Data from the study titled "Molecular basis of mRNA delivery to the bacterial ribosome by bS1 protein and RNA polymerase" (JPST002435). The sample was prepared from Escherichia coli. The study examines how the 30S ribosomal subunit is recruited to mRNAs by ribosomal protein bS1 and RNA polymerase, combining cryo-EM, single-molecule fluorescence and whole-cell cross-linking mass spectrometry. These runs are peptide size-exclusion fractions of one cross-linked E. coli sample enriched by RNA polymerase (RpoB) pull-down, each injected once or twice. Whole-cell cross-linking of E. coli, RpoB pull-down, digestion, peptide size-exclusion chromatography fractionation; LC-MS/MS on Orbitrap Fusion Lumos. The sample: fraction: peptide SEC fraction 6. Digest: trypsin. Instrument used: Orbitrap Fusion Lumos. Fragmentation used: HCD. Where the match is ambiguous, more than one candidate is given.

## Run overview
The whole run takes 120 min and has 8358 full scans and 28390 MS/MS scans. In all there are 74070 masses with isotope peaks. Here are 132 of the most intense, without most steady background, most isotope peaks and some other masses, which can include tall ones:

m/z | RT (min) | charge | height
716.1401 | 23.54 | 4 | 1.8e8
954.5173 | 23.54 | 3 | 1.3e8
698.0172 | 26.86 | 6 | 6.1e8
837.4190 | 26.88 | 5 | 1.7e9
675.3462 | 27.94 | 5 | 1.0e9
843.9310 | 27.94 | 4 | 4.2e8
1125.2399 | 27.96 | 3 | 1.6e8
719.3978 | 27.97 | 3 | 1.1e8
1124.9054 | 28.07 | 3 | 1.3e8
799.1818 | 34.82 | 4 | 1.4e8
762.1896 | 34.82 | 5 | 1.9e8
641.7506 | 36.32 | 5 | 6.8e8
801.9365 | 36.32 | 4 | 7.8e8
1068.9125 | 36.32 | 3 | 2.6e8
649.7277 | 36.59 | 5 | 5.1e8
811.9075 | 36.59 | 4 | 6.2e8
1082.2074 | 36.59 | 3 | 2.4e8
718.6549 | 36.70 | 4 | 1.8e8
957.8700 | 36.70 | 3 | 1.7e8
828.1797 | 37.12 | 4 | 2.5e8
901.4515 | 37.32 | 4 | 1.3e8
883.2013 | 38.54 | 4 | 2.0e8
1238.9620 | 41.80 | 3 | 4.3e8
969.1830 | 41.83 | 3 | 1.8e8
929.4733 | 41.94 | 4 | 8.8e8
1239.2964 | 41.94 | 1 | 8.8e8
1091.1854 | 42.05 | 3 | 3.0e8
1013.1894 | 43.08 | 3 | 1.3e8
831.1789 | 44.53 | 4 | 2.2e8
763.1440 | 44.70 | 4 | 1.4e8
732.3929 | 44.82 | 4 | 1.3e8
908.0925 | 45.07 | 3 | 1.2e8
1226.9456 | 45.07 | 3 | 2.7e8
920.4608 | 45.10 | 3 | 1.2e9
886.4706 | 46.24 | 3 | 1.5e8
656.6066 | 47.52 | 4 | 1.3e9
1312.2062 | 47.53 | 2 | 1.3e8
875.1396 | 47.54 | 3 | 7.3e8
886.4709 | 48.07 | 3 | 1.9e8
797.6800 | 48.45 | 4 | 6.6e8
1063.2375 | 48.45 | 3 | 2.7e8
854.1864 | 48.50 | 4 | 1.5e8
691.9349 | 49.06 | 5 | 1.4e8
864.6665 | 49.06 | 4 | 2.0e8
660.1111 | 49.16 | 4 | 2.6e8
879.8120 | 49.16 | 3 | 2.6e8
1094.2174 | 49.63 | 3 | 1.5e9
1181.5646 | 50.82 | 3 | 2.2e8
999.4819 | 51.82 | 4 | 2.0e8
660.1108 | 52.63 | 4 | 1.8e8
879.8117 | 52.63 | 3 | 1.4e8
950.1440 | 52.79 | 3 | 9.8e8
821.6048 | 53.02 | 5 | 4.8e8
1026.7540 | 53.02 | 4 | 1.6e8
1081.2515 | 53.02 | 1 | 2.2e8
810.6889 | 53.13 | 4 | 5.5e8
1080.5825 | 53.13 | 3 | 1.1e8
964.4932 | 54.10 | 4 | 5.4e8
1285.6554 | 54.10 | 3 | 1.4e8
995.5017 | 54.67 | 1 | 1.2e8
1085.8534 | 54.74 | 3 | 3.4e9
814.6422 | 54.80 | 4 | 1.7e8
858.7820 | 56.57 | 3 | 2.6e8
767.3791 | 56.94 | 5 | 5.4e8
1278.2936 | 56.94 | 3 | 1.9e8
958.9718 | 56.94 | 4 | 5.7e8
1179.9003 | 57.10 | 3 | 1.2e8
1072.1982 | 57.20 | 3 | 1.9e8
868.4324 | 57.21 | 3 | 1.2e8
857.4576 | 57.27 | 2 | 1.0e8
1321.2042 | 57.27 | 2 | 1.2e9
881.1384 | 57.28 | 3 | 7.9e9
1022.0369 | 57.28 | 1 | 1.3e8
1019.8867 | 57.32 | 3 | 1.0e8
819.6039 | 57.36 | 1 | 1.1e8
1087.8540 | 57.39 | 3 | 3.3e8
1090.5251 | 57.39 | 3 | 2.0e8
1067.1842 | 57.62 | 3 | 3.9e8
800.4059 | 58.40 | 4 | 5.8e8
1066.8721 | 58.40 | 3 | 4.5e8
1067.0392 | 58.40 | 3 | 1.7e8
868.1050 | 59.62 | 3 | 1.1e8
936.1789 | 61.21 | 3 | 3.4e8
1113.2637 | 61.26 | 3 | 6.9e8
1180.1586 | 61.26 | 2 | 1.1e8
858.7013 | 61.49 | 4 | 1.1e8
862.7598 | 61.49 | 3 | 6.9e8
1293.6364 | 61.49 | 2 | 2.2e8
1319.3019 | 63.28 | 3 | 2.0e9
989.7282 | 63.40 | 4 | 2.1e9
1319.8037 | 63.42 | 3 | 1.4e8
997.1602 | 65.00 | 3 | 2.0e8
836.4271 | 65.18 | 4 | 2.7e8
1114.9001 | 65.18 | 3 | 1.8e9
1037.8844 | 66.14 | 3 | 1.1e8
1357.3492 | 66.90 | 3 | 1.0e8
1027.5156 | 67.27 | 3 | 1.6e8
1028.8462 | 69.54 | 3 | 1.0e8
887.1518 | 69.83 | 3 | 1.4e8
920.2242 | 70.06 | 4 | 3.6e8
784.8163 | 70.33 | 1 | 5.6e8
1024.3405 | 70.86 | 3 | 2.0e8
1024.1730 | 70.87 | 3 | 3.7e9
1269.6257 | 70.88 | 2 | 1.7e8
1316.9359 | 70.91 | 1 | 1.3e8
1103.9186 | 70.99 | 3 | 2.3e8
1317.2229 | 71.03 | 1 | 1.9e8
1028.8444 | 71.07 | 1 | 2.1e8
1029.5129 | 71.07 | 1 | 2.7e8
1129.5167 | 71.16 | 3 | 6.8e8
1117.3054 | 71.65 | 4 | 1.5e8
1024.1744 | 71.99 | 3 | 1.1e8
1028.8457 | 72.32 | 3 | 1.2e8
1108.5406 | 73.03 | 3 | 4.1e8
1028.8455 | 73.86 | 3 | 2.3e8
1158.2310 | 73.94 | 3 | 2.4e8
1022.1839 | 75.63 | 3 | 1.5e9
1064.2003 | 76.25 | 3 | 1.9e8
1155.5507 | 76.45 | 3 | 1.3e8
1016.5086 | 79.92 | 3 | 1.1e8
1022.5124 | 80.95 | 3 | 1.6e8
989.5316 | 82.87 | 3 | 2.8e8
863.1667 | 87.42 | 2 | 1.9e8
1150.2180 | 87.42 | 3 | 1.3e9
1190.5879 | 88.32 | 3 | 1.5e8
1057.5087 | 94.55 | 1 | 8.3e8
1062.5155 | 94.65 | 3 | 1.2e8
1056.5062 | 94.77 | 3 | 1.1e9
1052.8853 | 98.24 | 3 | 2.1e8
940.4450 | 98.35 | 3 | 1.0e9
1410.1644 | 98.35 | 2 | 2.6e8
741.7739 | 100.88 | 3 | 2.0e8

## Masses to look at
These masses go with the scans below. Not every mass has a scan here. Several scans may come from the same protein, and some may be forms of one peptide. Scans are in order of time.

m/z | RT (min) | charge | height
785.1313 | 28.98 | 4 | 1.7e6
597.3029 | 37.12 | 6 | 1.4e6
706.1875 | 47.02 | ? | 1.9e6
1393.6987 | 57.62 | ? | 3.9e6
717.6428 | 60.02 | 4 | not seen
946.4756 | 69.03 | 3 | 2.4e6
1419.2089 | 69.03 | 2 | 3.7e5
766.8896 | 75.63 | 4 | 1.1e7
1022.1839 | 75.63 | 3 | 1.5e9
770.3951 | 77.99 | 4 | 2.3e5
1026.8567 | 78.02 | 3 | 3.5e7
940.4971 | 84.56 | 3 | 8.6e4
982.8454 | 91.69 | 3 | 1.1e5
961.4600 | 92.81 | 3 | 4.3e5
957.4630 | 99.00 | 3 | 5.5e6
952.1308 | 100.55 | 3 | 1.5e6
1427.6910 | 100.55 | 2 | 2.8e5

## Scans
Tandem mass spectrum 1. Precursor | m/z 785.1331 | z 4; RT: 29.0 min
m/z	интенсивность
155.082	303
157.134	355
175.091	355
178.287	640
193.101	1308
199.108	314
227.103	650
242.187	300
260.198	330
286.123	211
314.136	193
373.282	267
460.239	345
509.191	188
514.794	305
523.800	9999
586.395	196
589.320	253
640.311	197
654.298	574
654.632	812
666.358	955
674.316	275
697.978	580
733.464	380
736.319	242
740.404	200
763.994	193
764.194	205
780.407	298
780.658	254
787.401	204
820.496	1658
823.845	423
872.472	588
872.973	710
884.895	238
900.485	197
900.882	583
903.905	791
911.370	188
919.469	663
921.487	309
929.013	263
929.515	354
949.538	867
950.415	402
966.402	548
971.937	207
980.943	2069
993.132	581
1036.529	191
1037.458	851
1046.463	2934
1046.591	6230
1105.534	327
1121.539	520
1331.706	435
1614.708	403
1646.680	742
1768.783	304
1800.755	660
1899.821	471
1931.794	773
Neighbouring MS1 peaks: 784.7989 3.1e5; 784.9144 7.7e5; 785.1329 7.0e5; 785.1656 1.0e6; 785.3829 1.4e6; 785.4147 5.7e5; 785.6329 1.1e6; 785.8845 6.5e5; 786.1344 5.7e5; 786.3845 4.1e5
Hits:
- TKM(ox)YKN(deam)IVDGNHQMEPGMPESFNVLLK	leaning, 65%
- TKMYKN(deam)IVDGNHQM(ox)EPGMPESFNVLLK	doubtful, 10%
- TKM(ox)YKNIVDGN(deam)HQMEPGMPESFNVLLK	doubtful, 5%
Same sequence; the site is what is uncertain.
Fragment assignments under the best match:
260.198: y(2)
373.282: y(3)
586.395: y(5)
733.464: y(6)
820.496: y(7)
949.538: y(8)
1046.591: y(9)
523.800: y(9)(2+)
589.320: y(10)(2+)
1331.706: y(12)
666.358: y(12)(2+)
1121.539: y(20)(2+)
903.905: b(15)(2+)
980.943: b(17)(2+)
654.298: b(17)(3+)
1046.463: b(18)(2+)
697.978: b(18)(3+)
242.187: y(2)-H2O
514.794: y(9)-H2O(2+)
787.401: y(14)-H2O(2+)
1037.458: b(18)-H2O(2+)
155.082: int(PG)
199.108: int(EP-CO)
227.103: int(EP)
286.123: int(PGM)
314.136: int(PES)
674.316: int(PESFNV)
654.632: b(17)(3+) isotope

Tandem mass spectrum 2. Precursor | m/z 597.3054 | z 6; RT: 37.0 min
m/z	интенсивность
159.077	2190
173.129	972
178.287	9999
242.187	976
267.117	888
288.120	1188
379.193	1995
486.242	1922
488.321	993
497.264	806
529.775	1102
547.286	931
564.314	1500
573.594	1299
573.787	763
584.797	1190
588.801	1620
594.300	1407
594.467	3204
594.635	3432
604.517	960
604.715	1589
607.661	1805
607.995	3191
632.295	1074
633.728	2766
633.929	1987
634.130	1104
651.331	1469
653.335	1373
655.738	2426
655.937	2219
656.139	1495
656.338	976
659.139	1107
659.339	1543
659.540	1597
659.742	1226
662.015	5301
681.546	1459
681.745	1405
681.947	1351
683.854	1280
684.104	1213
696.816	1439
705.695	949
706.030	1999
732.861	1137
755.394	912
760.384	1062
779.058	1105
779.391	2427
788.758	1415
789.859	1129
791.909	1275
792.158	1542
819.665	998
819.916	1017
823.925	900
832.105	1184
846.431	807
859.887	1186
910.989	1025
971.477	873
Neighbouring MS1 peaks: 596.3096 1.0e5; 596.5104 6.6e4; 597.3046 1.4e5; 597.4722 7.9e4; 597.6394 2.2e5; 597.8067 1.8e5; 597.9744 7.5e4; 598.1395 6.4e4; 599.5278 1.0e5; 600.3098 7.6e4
Hits:
- TGEQFERPVTVGYMYMLKLNHLVDDKMHAR	fairly confident, 90%
Fragment assignments:
379.193: y(6)(2+)
971.477: y(8)
486.242: y(8)(2+)
910.989: y(15)(2+)
607.661: y(15)(3+)
662.015: y(16)(3+)
705.695: y(17)(3+)
779.058: y(19)(3+)
159.077: b(2)
288.120: b(3)
651.331: b(12)(2+)
732.861: b(13)(2+)
594.300: precursor-H2O(6+)
594.467: precursor-NH3(6+)
594.635: precursor-NH3(6+) isotope
607.995: y(15)(3+) isotope
706.030: y(17)(3+) isotope
779.391: y(19)(3+) isotope

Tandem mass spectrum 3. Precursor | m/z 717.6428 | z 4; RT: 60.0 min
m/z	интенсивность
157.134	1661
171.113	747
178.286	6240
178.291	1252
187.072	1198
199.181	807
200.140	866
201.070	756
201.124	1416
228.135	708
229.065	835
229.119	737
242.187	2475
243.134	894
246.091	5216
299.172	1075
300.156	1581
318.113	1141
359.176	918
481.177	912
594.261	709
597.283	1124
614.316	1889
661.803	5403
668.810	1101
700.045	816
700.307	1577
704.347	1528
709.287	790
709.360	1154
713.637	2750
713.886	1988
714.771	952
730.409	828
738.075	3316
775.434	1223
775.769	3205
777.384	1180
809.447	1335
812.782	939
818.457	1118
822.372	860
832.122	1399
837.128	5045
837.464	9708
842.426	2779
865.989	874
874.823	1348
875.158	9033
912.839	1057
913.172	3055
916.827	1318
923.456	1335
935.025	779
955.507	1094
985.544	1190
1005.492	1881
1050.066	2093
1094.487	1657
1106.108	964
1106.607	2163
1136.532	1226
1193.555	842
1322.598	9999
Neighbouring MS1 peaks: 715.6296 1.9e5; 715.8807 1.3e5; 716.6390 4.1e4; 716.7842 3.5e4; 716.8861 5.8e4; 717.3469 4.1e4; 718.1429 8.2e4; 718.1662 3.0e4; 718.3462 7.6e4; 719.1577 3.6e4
Hits:
- MNIGQILETHLGMAAKGIGDKINAMLK	fairly confident, 90%
Fragment assignments:
809.447: y(16)(2+)
865.989: y(17)(2+)
700.045: y(20)(3+)
1106.108: y(21)(2+)
775.434: y(22)(3+)
837.128: y(24)(3+)
874.823: y(25)(3+)
912.839: y(26)(3+)
246.091: b(2)
359.176: b(3)
242.187: y(2)-H2O
229.065: b(2)-NH3
775.769: y(22)(3+) isotope
837.464: y(24)(3+) isotope
913.172: y(26)(3+) isotope
1106.607: y(21)(2+) isotope

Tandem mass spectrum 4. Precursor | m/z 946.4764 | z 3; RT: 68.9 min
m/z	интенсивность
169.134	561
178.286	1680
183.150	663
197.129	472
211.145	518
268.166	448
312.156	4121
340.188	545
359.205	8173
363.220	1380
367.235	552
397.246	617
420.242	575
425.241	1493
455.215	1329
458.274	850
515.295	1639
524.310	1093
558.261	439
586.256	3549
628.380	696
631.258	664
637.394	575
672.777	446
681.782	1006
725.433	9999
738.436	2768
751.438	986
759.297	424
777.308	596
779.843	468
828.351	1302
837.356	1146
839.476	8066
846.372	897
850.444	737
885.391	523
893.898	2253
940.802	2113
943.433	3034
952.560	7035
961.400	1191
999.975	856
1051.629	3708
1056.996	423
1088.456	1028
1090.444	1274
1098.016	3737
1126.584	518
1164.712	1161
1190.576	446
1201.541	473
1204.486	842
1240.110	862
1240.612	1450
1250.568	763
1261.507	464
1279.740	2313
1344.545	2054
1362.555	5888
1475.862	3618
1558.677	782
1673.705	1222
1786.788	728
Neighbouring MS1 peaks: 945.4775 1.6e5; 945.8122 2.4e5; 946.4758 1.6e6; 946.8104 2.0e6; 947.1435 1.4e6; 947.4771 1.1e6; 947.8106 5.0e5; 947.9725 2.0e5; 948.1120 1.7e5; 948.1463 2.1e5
Hits:
- PIEDMPYDENGTPVDIVLNPLGVPSR	confident, 99%
Fragment assignments:
359.205: y(3)
458.274: y(4)
515.295: y(5)
628.380: y(6)
725.433: y(7)
363.220: y(7)(2+)
839.476: y(8)
420.242: y(8)(2+)
952.560: y(9)
1051.629: y(10)
1164.712: y(11)
1279.740: y(12)
1475.862: y(14)
738.436: y(14)(2+)
1126.584: y(21)(2+)
211.145: b(2)
340.188: b(3)
455.215: b(4)
586.256: b(5)
846.372: b(7)
961.400: b(8)
1090.444: b(9)
1204.486: b(10)
1261.507: b(11)
1362.555: b(12)
1558.677: b(14)
1673.705: b(15)
1786.788: b(16)
1240.612: y(23)-H2O(2+)
1344.545: b(12)-H2O
183.150: a(2)
558.261: a(5)
940.802: precursor-NH3(3+)
169.134: int(PV-CO)
197.129: int(PV)
268.166: int(PLG)
312.156: int(PVD)
367.235: int(PLGV)
425.241: int(PVDI)
524.310: int(PVDIV)
637.394: int(PVDIVL)

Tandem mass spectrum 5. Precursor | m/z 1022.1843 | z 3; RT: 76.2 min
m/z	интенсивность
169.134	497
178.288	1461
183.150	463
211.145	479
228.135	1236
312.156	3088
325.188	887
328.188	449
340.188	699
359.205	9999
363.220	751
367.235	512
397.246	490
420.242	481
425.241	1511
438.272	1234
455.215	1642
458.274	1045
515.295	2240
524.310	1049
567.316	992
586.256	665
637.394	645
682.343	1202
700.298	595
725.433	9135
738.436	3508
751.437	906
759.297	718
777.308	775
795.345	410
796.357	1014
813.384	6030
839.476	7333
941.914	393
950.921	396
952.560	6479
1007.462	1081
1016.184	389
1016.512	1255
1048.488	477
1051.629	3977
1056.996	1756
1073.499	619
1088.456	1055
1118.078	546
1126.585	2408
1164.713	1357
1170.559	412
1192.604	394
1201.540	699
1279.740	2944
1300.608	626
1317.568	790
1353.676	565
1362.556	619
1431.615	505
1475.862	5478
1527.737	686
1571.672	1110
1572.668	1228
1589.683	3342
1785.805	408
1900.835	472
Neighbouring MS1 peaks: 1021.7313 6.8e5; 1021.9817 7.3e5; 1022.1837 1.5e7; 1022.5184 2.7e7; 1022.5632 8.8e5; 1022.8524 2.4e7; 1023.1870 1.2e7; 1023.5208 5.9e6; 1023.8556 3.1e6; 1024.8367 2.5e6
Against scan 4, the neutral mass is about 227.12 Da heavier. The peaks in common include scan 4's y(8)(2+), y(9), y(10), y(11), y(12), y(14), y(14)(2+) and y(21)(2+). Shifted by that mass: scan 4's b(2) to 438.272 (b(4) here), b(3) to 567.316 (b(5) here), b(4) to 682.343 (b(6) here), b(5) to 813.384 (b(7) here), b(7) to 1073.499 (b(9) here).
Hits:
- INPIEDMPYDENGTPVDIVLNPLGVPSR	confident, 99%
Fragment assignments:
359.205: y(3)
458.274: y(4)
515.295: y(5)
725.433: y(7)
363.220: y(7)(2+)
839.476: y(8)
420.242: y(8)(2+)
952.560: y(9)
1051.629: y(10)
1164.713: y(11)
1279.740: y(12)
1475.862: y(14)
738.436: y(14)(2+)
1126.585: y(21)(2+)
228.135: b(2)
325.188: b(3)
438.272: b(4)
567.316: b(5)
682.343: b(6)
813.384: b(7)
1073.499: b(9)
1317.568: b(11)
1431.615: b(12)
1589.683: b(14)
1785.805: b(16)
1900.835: b(17)
1118.078: y(21)-NH3(2+)
796.357: b(7)-NH3
1571.672: b(14)-H2O
1572.668: b(14)-NH3
1016.184: precursor-H2O(3+)
1016.512: precursor-NH3(3+)
183.150: int(PI-CO)
211.145: int(PI)
312.156: int(PVD)
328.188: int(VDI)
340.188: int(PIE)
367.235: int(PLGV)
425.241: int(PVDI)
455.215: int(PIED)
524.310: int(PVDIV)
586.256: int(PIEDM)
637.394: int(PVDIVL)

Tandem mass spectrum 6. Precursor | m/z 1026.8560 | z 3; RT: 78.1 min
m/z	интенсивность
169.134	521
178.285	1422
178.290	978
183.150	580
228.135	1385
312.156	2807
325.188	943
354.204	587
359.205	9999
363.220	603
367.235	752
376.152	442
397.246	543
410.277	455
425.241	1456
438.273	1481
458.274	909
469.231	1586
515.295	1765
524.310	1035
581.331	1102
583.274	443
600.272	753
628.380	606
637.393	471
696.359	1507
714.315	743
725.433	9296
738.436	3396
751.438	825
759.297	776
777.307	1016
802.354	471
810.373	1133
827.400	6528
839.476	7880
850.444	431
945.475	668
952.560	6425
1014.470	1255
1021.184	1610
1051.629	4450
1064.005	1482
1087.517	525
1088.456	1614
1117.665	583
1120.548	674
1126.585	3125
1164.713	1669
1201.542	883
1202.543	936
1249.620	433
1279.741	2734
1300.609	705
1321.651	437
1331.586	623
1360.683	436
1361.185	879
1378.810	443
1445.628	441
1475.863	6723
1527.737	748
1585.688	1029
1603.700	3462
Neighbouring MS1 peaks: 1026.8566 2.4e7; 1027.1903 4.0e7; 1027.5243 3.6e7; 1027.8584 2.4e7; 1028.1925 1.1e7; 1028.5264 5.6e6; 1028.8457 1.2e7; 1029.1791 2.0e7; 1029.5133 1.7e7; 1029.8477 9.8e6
Against scan 5, this peptide measures about 14.02 Da heavier. The peaks in common include that scan's y(8), y(9), y(10), y(11), y(12), y(14), y(14)(2+) and y(21)(2+). Moved by the same mass: that scan's b(5) to 581.331, b(6) to 696.359, b(7) to 827.400, b(9) to 1087.517, b(11) to 1331.586.
Hits:
- INPIE(me)DMPYDENGTPVDIVLNPLGVPSR	fairly confident, 85%
Fragment assignments:
359.205: y(3)
458.274: y(4)
515.295: y(5)
628.380: y(6)
725.433: y(7)
363.220: y(7)(2+)
839.476: y(8)
952.560: y(9)
1051.629: y(10)
1164.713: y(11)
1279.741: y(12)
1378.810: y(13)
1475.863: y(14)
738.436: y(14)(2+)
1126.585: y(21)(2+)
1249.620: y(23)(2+)
228.135: b(2)
325.188: b(3)
438.273: b(4)
581.331: b(5)
696.359: b(6)
827.400: b(7)
1087.517: b(9)
1202.543: b(10)
1331.586: b(11)
1445.628: b(12)
1603.700: b(14)
810.373: b(7)-NH3
1585.688: b(14)-H2O
410.277: a(4)
1021.184: precursor-NH3(3+)
312.156: int(PVD)
354.204: int(PIE(me))
367.235: int(PLGV)
376.152: int(PYD)
425.241: int(PVDI)
469.231: int(PIE(me)D)
524.310: int(PVDIV)
600.272: int(PIE(me)DM)
637.393: int(PVDIVL)

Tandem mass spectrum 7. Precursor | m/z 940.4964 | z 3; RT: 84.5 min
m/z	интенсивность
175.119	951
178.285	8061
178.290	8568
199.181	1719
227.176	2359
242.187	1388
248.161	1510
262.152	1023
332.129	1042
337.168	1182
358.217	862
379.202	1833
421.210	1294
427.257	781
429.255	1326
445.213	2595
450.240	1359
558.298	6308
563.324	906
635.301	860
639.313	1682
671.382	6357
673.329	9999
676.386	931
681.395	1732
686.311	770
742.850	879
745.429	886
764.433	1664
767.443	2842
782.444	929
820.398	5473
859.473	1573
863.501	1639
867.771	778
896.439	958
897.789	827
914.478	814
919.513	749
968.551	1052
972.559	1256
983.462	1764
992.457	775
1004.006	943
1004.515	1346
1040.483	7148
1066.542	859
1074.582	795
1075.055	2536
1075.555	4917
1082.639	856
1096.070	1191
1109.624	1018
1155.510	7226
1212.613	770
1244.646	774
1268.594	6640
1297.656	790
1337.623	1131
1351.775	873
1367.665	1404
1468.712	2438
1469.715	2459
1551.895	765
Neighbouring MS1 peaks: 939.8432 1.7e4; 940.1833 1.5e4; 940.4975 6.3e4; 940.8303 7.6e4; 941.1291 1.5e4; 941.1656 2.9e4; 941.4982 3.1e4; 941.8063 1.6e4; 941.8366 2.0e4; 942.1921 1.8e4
Hits:
- IIMAEIPSLLGNVTVIN(deam)GYFPQGESR	confident, 99%
Fragment assignments:
175.119: y(1)
262.152: y(2)
673.329: y(6)
337.168: y(6)(2+)
820.398: y(7)
983.462: y(8)
1040.483: y(9)
1155.510: y(10)
1268.594: y(11)
1367.665: y(12)
1468.712: y(13)
1075.055: y(20)(2+)
227.176: b(2)
358.217: b(3)
429.255: b(4)
558.298: b(5)
671.382: b(6)
968.551: b(9)
1351.775: b(13)
1551.895: b(15)
1066.542: y(20)-NH3(2+)
199.181: a(2)
332.129: int(MAE)
445.213: int(IMAE)
1075.555: y(20)(2+) isotope
1469.715: y(13) isotope

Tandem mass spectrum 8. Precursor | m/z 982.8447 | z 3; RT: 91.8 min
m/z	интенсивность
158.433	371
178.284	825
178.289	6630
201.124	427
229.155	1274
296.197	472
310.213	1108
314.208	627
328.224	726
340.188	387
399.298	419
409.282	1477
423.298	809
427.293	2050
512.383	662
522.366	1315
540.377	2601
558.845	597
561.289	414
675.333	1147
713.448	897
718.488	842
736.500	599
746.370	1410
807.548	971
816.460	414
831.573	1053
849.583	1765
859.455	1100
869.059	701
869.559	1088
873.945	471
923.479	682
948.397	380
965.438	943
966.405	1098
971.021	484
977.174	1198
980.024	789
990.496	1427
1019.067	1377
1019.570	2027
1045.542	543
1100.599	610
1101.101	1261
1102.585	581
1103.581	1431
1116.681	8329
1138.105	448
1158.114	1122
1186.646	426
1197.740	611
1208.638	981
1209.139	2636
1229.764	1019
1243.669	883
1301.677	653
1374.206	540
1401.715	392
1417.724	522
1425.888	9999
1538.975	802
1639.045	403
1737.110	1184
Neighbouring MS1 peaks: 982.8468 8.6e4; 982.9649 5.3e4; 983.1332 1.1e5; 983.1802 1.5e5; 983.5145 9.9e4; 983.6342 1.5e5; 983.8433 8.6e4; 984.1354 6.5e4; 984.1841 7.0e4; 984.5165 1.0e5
Hits:
- ISGSWTDYPLEIVEIGAGEILDDGLRK	fairly confident, 90%
Fragment assignments:
816.460: y(7)
1186.646: y(11)
1243.669: y(12)
1019.067: y(19)(2+)
1100.599: y(20)(2+)
1158.114: y(21)(2+)
1208.638: y(22)(2+)
1301.677: y(23)(2+)
201.124: b(2)
977.174: precursor-NH3(3+)
1019.570: y(19)(2+) isotope
1101.101: y(20)(2+) isotope
1209.139: y(22)(2+) isotope
Probably mixed in: LEKLDIATGETVEFAEVLMIANGEEVK [z=3] - y(5) 561.289, y(6) 675.333, y(7) 746.370, y(8) 859.455, y(9) 990.496, y(10) 1103.581

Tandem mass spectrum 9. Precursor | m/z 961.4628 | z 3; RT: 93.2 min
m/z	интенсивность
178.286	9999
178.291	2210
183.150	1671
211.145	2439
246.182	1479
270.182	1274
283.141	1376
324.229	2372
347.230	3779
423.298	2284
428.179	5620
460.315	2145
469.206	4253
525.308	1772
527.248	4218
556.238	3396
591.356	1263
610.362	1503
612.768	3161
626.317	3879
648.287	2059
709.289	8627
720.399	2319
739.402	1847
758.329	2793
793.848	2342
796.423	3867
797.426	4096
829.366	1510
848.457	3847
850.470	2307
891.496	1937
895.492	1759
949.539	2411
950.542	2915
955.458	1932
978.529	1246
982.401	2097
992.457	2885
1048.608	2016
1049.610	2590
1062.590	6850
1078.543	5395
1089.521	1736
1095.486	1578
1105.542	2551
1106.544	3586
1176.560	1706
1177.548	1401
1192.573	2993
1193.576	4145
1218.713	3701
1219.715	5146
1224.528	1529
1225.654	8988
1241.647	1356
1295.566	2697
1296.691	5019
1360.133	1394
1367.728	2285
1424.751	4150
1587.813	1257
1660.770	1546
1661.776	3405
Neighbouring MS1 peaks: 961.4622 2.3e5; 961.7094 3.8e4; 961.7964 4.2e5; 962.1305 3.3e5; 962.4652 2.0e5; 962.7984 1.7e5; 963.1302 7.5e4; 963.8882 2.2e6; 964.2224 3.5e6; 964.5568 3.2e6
Hits:
- FGEM(ox)EVW(ox)ALEAYGAAYTLQEMLTVK	confident, 99%
Fragment assignments:
246.182: y(2)
347.230: y(3)
460.315: y(4)
591.356: y(5)
720.399: y(6)
848.457: y(7)
1062.590: y(9)
1225.654: y(10)
1296.691: y(11)
1367.728: y(12)
1424.751: y(13)
1587.813: y(14)
709.289: b(6)
982.401: b(8)
1095.486: b(9)
1224.528: b(10)
1295.566: b(11)
1078.543: y(19)-H2O(2+)
955.458: precursor-H2O(3+)

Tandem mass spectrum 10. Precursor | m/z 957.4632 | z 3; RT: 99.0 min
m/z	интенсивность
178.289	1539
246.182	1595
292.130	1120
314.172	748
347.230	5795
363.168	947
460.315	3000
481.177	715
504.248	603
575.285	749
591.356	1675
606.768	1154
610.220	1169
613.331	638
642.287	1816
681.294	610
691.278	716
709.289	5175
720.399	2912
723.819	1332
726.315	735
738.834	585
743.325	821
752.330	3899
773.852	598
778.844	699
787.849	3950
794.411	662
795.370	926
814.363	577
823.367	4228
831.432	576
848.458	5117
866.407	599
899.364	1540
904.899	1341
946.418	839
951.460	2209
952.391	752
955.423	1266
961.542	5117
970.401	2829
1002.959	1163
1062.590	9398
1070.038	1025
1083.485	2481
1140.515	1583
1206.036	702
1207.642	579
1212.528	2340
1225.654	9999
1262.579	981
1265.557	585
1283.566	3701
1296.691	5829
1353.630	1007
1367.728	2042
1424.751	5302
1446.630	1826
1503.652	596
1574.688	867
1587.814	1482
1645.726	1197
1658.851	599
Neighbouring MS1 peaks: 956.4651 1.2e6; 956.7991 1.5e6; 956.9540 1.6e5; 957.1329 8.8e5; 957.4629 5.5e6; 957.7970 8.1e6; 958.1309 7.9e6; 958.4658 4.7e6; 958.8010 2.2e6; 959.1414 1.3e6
Against scan 9, this peptide measures about 12.00 Da lighter. Shared peaks include that scan's y(6), y(7), y(9), y(10), y(11), y(12), y(13) and y(14). Moved by the same mass: that scan's b(8) to 970.401, b(9) to 1083.485, b(10) to 1212.528, b(11) to 1283.566.
Hits:
- FGEM(ox)EVW(kyn)ALEAYGAAYTLQEMLTVK	fairly confident, 90%
Fragment assignments:
246.182: y(2)
347.230: y(3)
460.315: y(4)
591.356: y(5)
720.399: y(6)
848.458: y(7)
961.542: y(8)
1062.590: y(9)
1225.654: y(10)
613.331: y(10)(2+)
1296.691: y(11)
1367.728: y(12)
1424.751: y(13)
1587.814: y(14)
794.411: y(14)(2+)
1658.851: y(15)
481.177: b(4)
610.220: b(5)
709.289: b(6)
899.364: b(7)
970.401: b(8)
1083.485: b(9)
1212.528: b(10)
1283.566: b(11)
1446.630: b(12)
1503.652: b(13)
1574.688: b(14)
1645.726: b(15)
831.432: y(7)-NH3
1207.642: y(10)-H2O
1353.630: y(24)-NH3(2+)
691.278: b(6)-H2O
952.391: b(8)-H2O
1265.557: b(11)-H2O
681.294: a(6)
951.460: precursor-H2O(3+)
292.130: int(AYG)
314.172: int(ALE)
363.168: int(AYGA)
504.248: int(W(kyn)ALE)

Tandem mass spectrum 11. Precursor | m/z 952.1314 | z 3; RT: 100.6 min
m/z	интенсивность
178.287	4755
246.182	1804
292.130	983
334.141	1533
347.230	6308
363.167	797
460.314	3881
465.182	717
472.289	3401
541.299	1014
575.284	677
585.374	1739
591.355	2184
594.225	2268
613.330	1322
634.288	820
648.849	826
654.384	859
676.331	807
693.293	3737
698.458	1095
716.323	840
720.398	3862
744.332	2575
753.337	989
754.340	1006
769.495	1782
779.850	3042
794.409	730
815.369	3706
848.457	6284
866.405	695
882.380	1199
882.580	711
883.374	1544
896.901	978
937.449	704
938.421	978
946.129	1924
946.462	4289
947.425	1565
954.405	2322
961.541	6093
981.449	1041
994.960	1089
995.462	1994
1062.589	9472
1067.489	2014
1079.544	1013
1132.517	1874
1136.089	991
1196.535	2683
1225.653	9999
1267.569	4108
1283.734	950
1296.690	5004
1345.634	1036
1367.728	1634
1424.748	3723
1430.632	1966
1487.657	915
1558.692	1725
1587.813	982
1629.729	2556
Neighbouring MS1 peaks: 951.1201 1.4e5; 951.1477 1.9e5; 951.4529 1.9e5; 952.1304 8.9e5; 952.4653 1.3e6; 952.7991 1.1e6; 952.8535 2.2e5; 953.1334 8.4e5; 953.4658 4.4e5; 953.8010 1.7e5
Relative to scan 10, the neutral mass is about 16.00 Da lighter. Recurring here: that scan's y(9), y(10), y(10)(2+), y(11), y(12), y(13), y(14) and y(14)(2+). Shifted by that mass: scan 10's b(4) to 465.182, b(5) to 594.225, b(6) to 693.293, b(7) to 883.374, b(8) to 954.405.
Hits:
- FGEMEVW(kyn)ALEAYGAAYTLQEMLTVK	fairly confident, 90%
Fragment assignments:
246.182: y(2)
347.230: y(3)
460.314: y(4)
591.355: y(5)
720.398: y(6)
848.457: y(7)
961.541: y(8)
1062.589: y(9)
1225.653: y(10)
613.330: y(10)(2+)
1296.690: y(11)
648.849: y(11)(2+)
1367.728: y(12)
1424.748: y(13)
1587.813: y(14)
794.409: y(14)(2+)
334.141: b(3)
465.182: b(4)
594.225: b(5)
693.293: b(6)
883.374: b(7)
954.405: b(8)
1067.489: b(9)
1196.535: b(10)
1267.569: b(11)
1430.632: b(12)
1487.657: b(13)
1558.692: b(14)
1629.729: b(15)
1345.634: y(24)-NH3(2+)
946.129: precursor-H2O(3+)
946.462: precursor-NH3(3+)
292.130: int(AYG)
363.167: int(AYGA)

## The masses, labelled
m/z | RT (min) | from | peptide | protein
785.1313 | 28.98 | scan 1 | TKM(ox)YKN(deam)IVDGNHQMEPGMPESFNVLLK (uncertain) | rpoB, if the peptide is right
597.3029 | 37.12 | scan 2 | TGEQFERPVTVGYMYMLKLNHLVDDKMHAR | rpoB
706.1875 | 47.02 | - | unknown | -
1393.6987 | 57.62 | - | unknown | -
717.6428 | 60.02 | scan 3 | MNIGQILETHLGMAAKGIGDKINAMLK | rpoB
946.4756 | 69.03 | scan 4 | PIEDMPYDENGTPVDIVLNPLGVPSR | rpoB
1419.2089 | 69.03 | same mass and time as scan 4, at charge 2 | PIEDMPYDENGTPVDIVLNPLGVPSR | rpoB
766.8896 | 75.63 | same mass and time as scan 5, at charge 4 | INPIEDMPYDENGTPVDIVLNPLGVPSR | rpoB
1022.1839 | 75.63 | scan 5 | INPIEDMPYDENGTPVDIVLNPLGVPSR | rpoB
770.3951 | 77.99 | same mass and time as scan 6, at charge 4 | INPIE(me)DMPYDENGTPVDIVLNPLGVPSR | rpoB
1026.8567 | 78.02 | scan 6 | INPIE(me)DMPYDENGTPVDIVLNPLGVPSR | rpoB
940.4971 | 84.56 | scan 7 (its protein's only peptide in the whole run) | IIMAEIPSLLGNVTVIN(deam)GYFPQGESR | xthA (rests on one peptide)
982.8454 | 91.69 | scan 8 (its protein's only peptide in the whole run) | ISGSWTDYPLEIVEIGAGEILDDGLRK | rbn (rests on one peptide)
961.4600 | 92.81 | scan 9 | FGEM(ox)EVW(ox)ALEAYGAAYTLQEMLTVK | rpoB
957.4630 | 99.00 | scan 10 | FGEM(ox)EVW(kyn)ALEAYGAAYTLQEMLTVK | rpoB
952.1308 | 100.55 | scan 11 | FGEMEVW(kyn)ALEAYGAAYTLQEMLTVK | rpoB
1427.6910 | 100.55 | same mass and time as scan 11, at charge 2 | FGEMEVW(kyn)ALEAYGAAYTLQEMLTVK | rpoB

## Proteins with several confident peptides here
- Scans 2, 3, 4, 5, 6, 9, 10 and 11: 5 peptides of DNA-directed RNA polymerase subunit beta (rpoB, P0A8V4). These scans cover residues 1079-1133, 1217-1246 and 1270-1294 of its 1342 residues. Scan 1 may belong here too.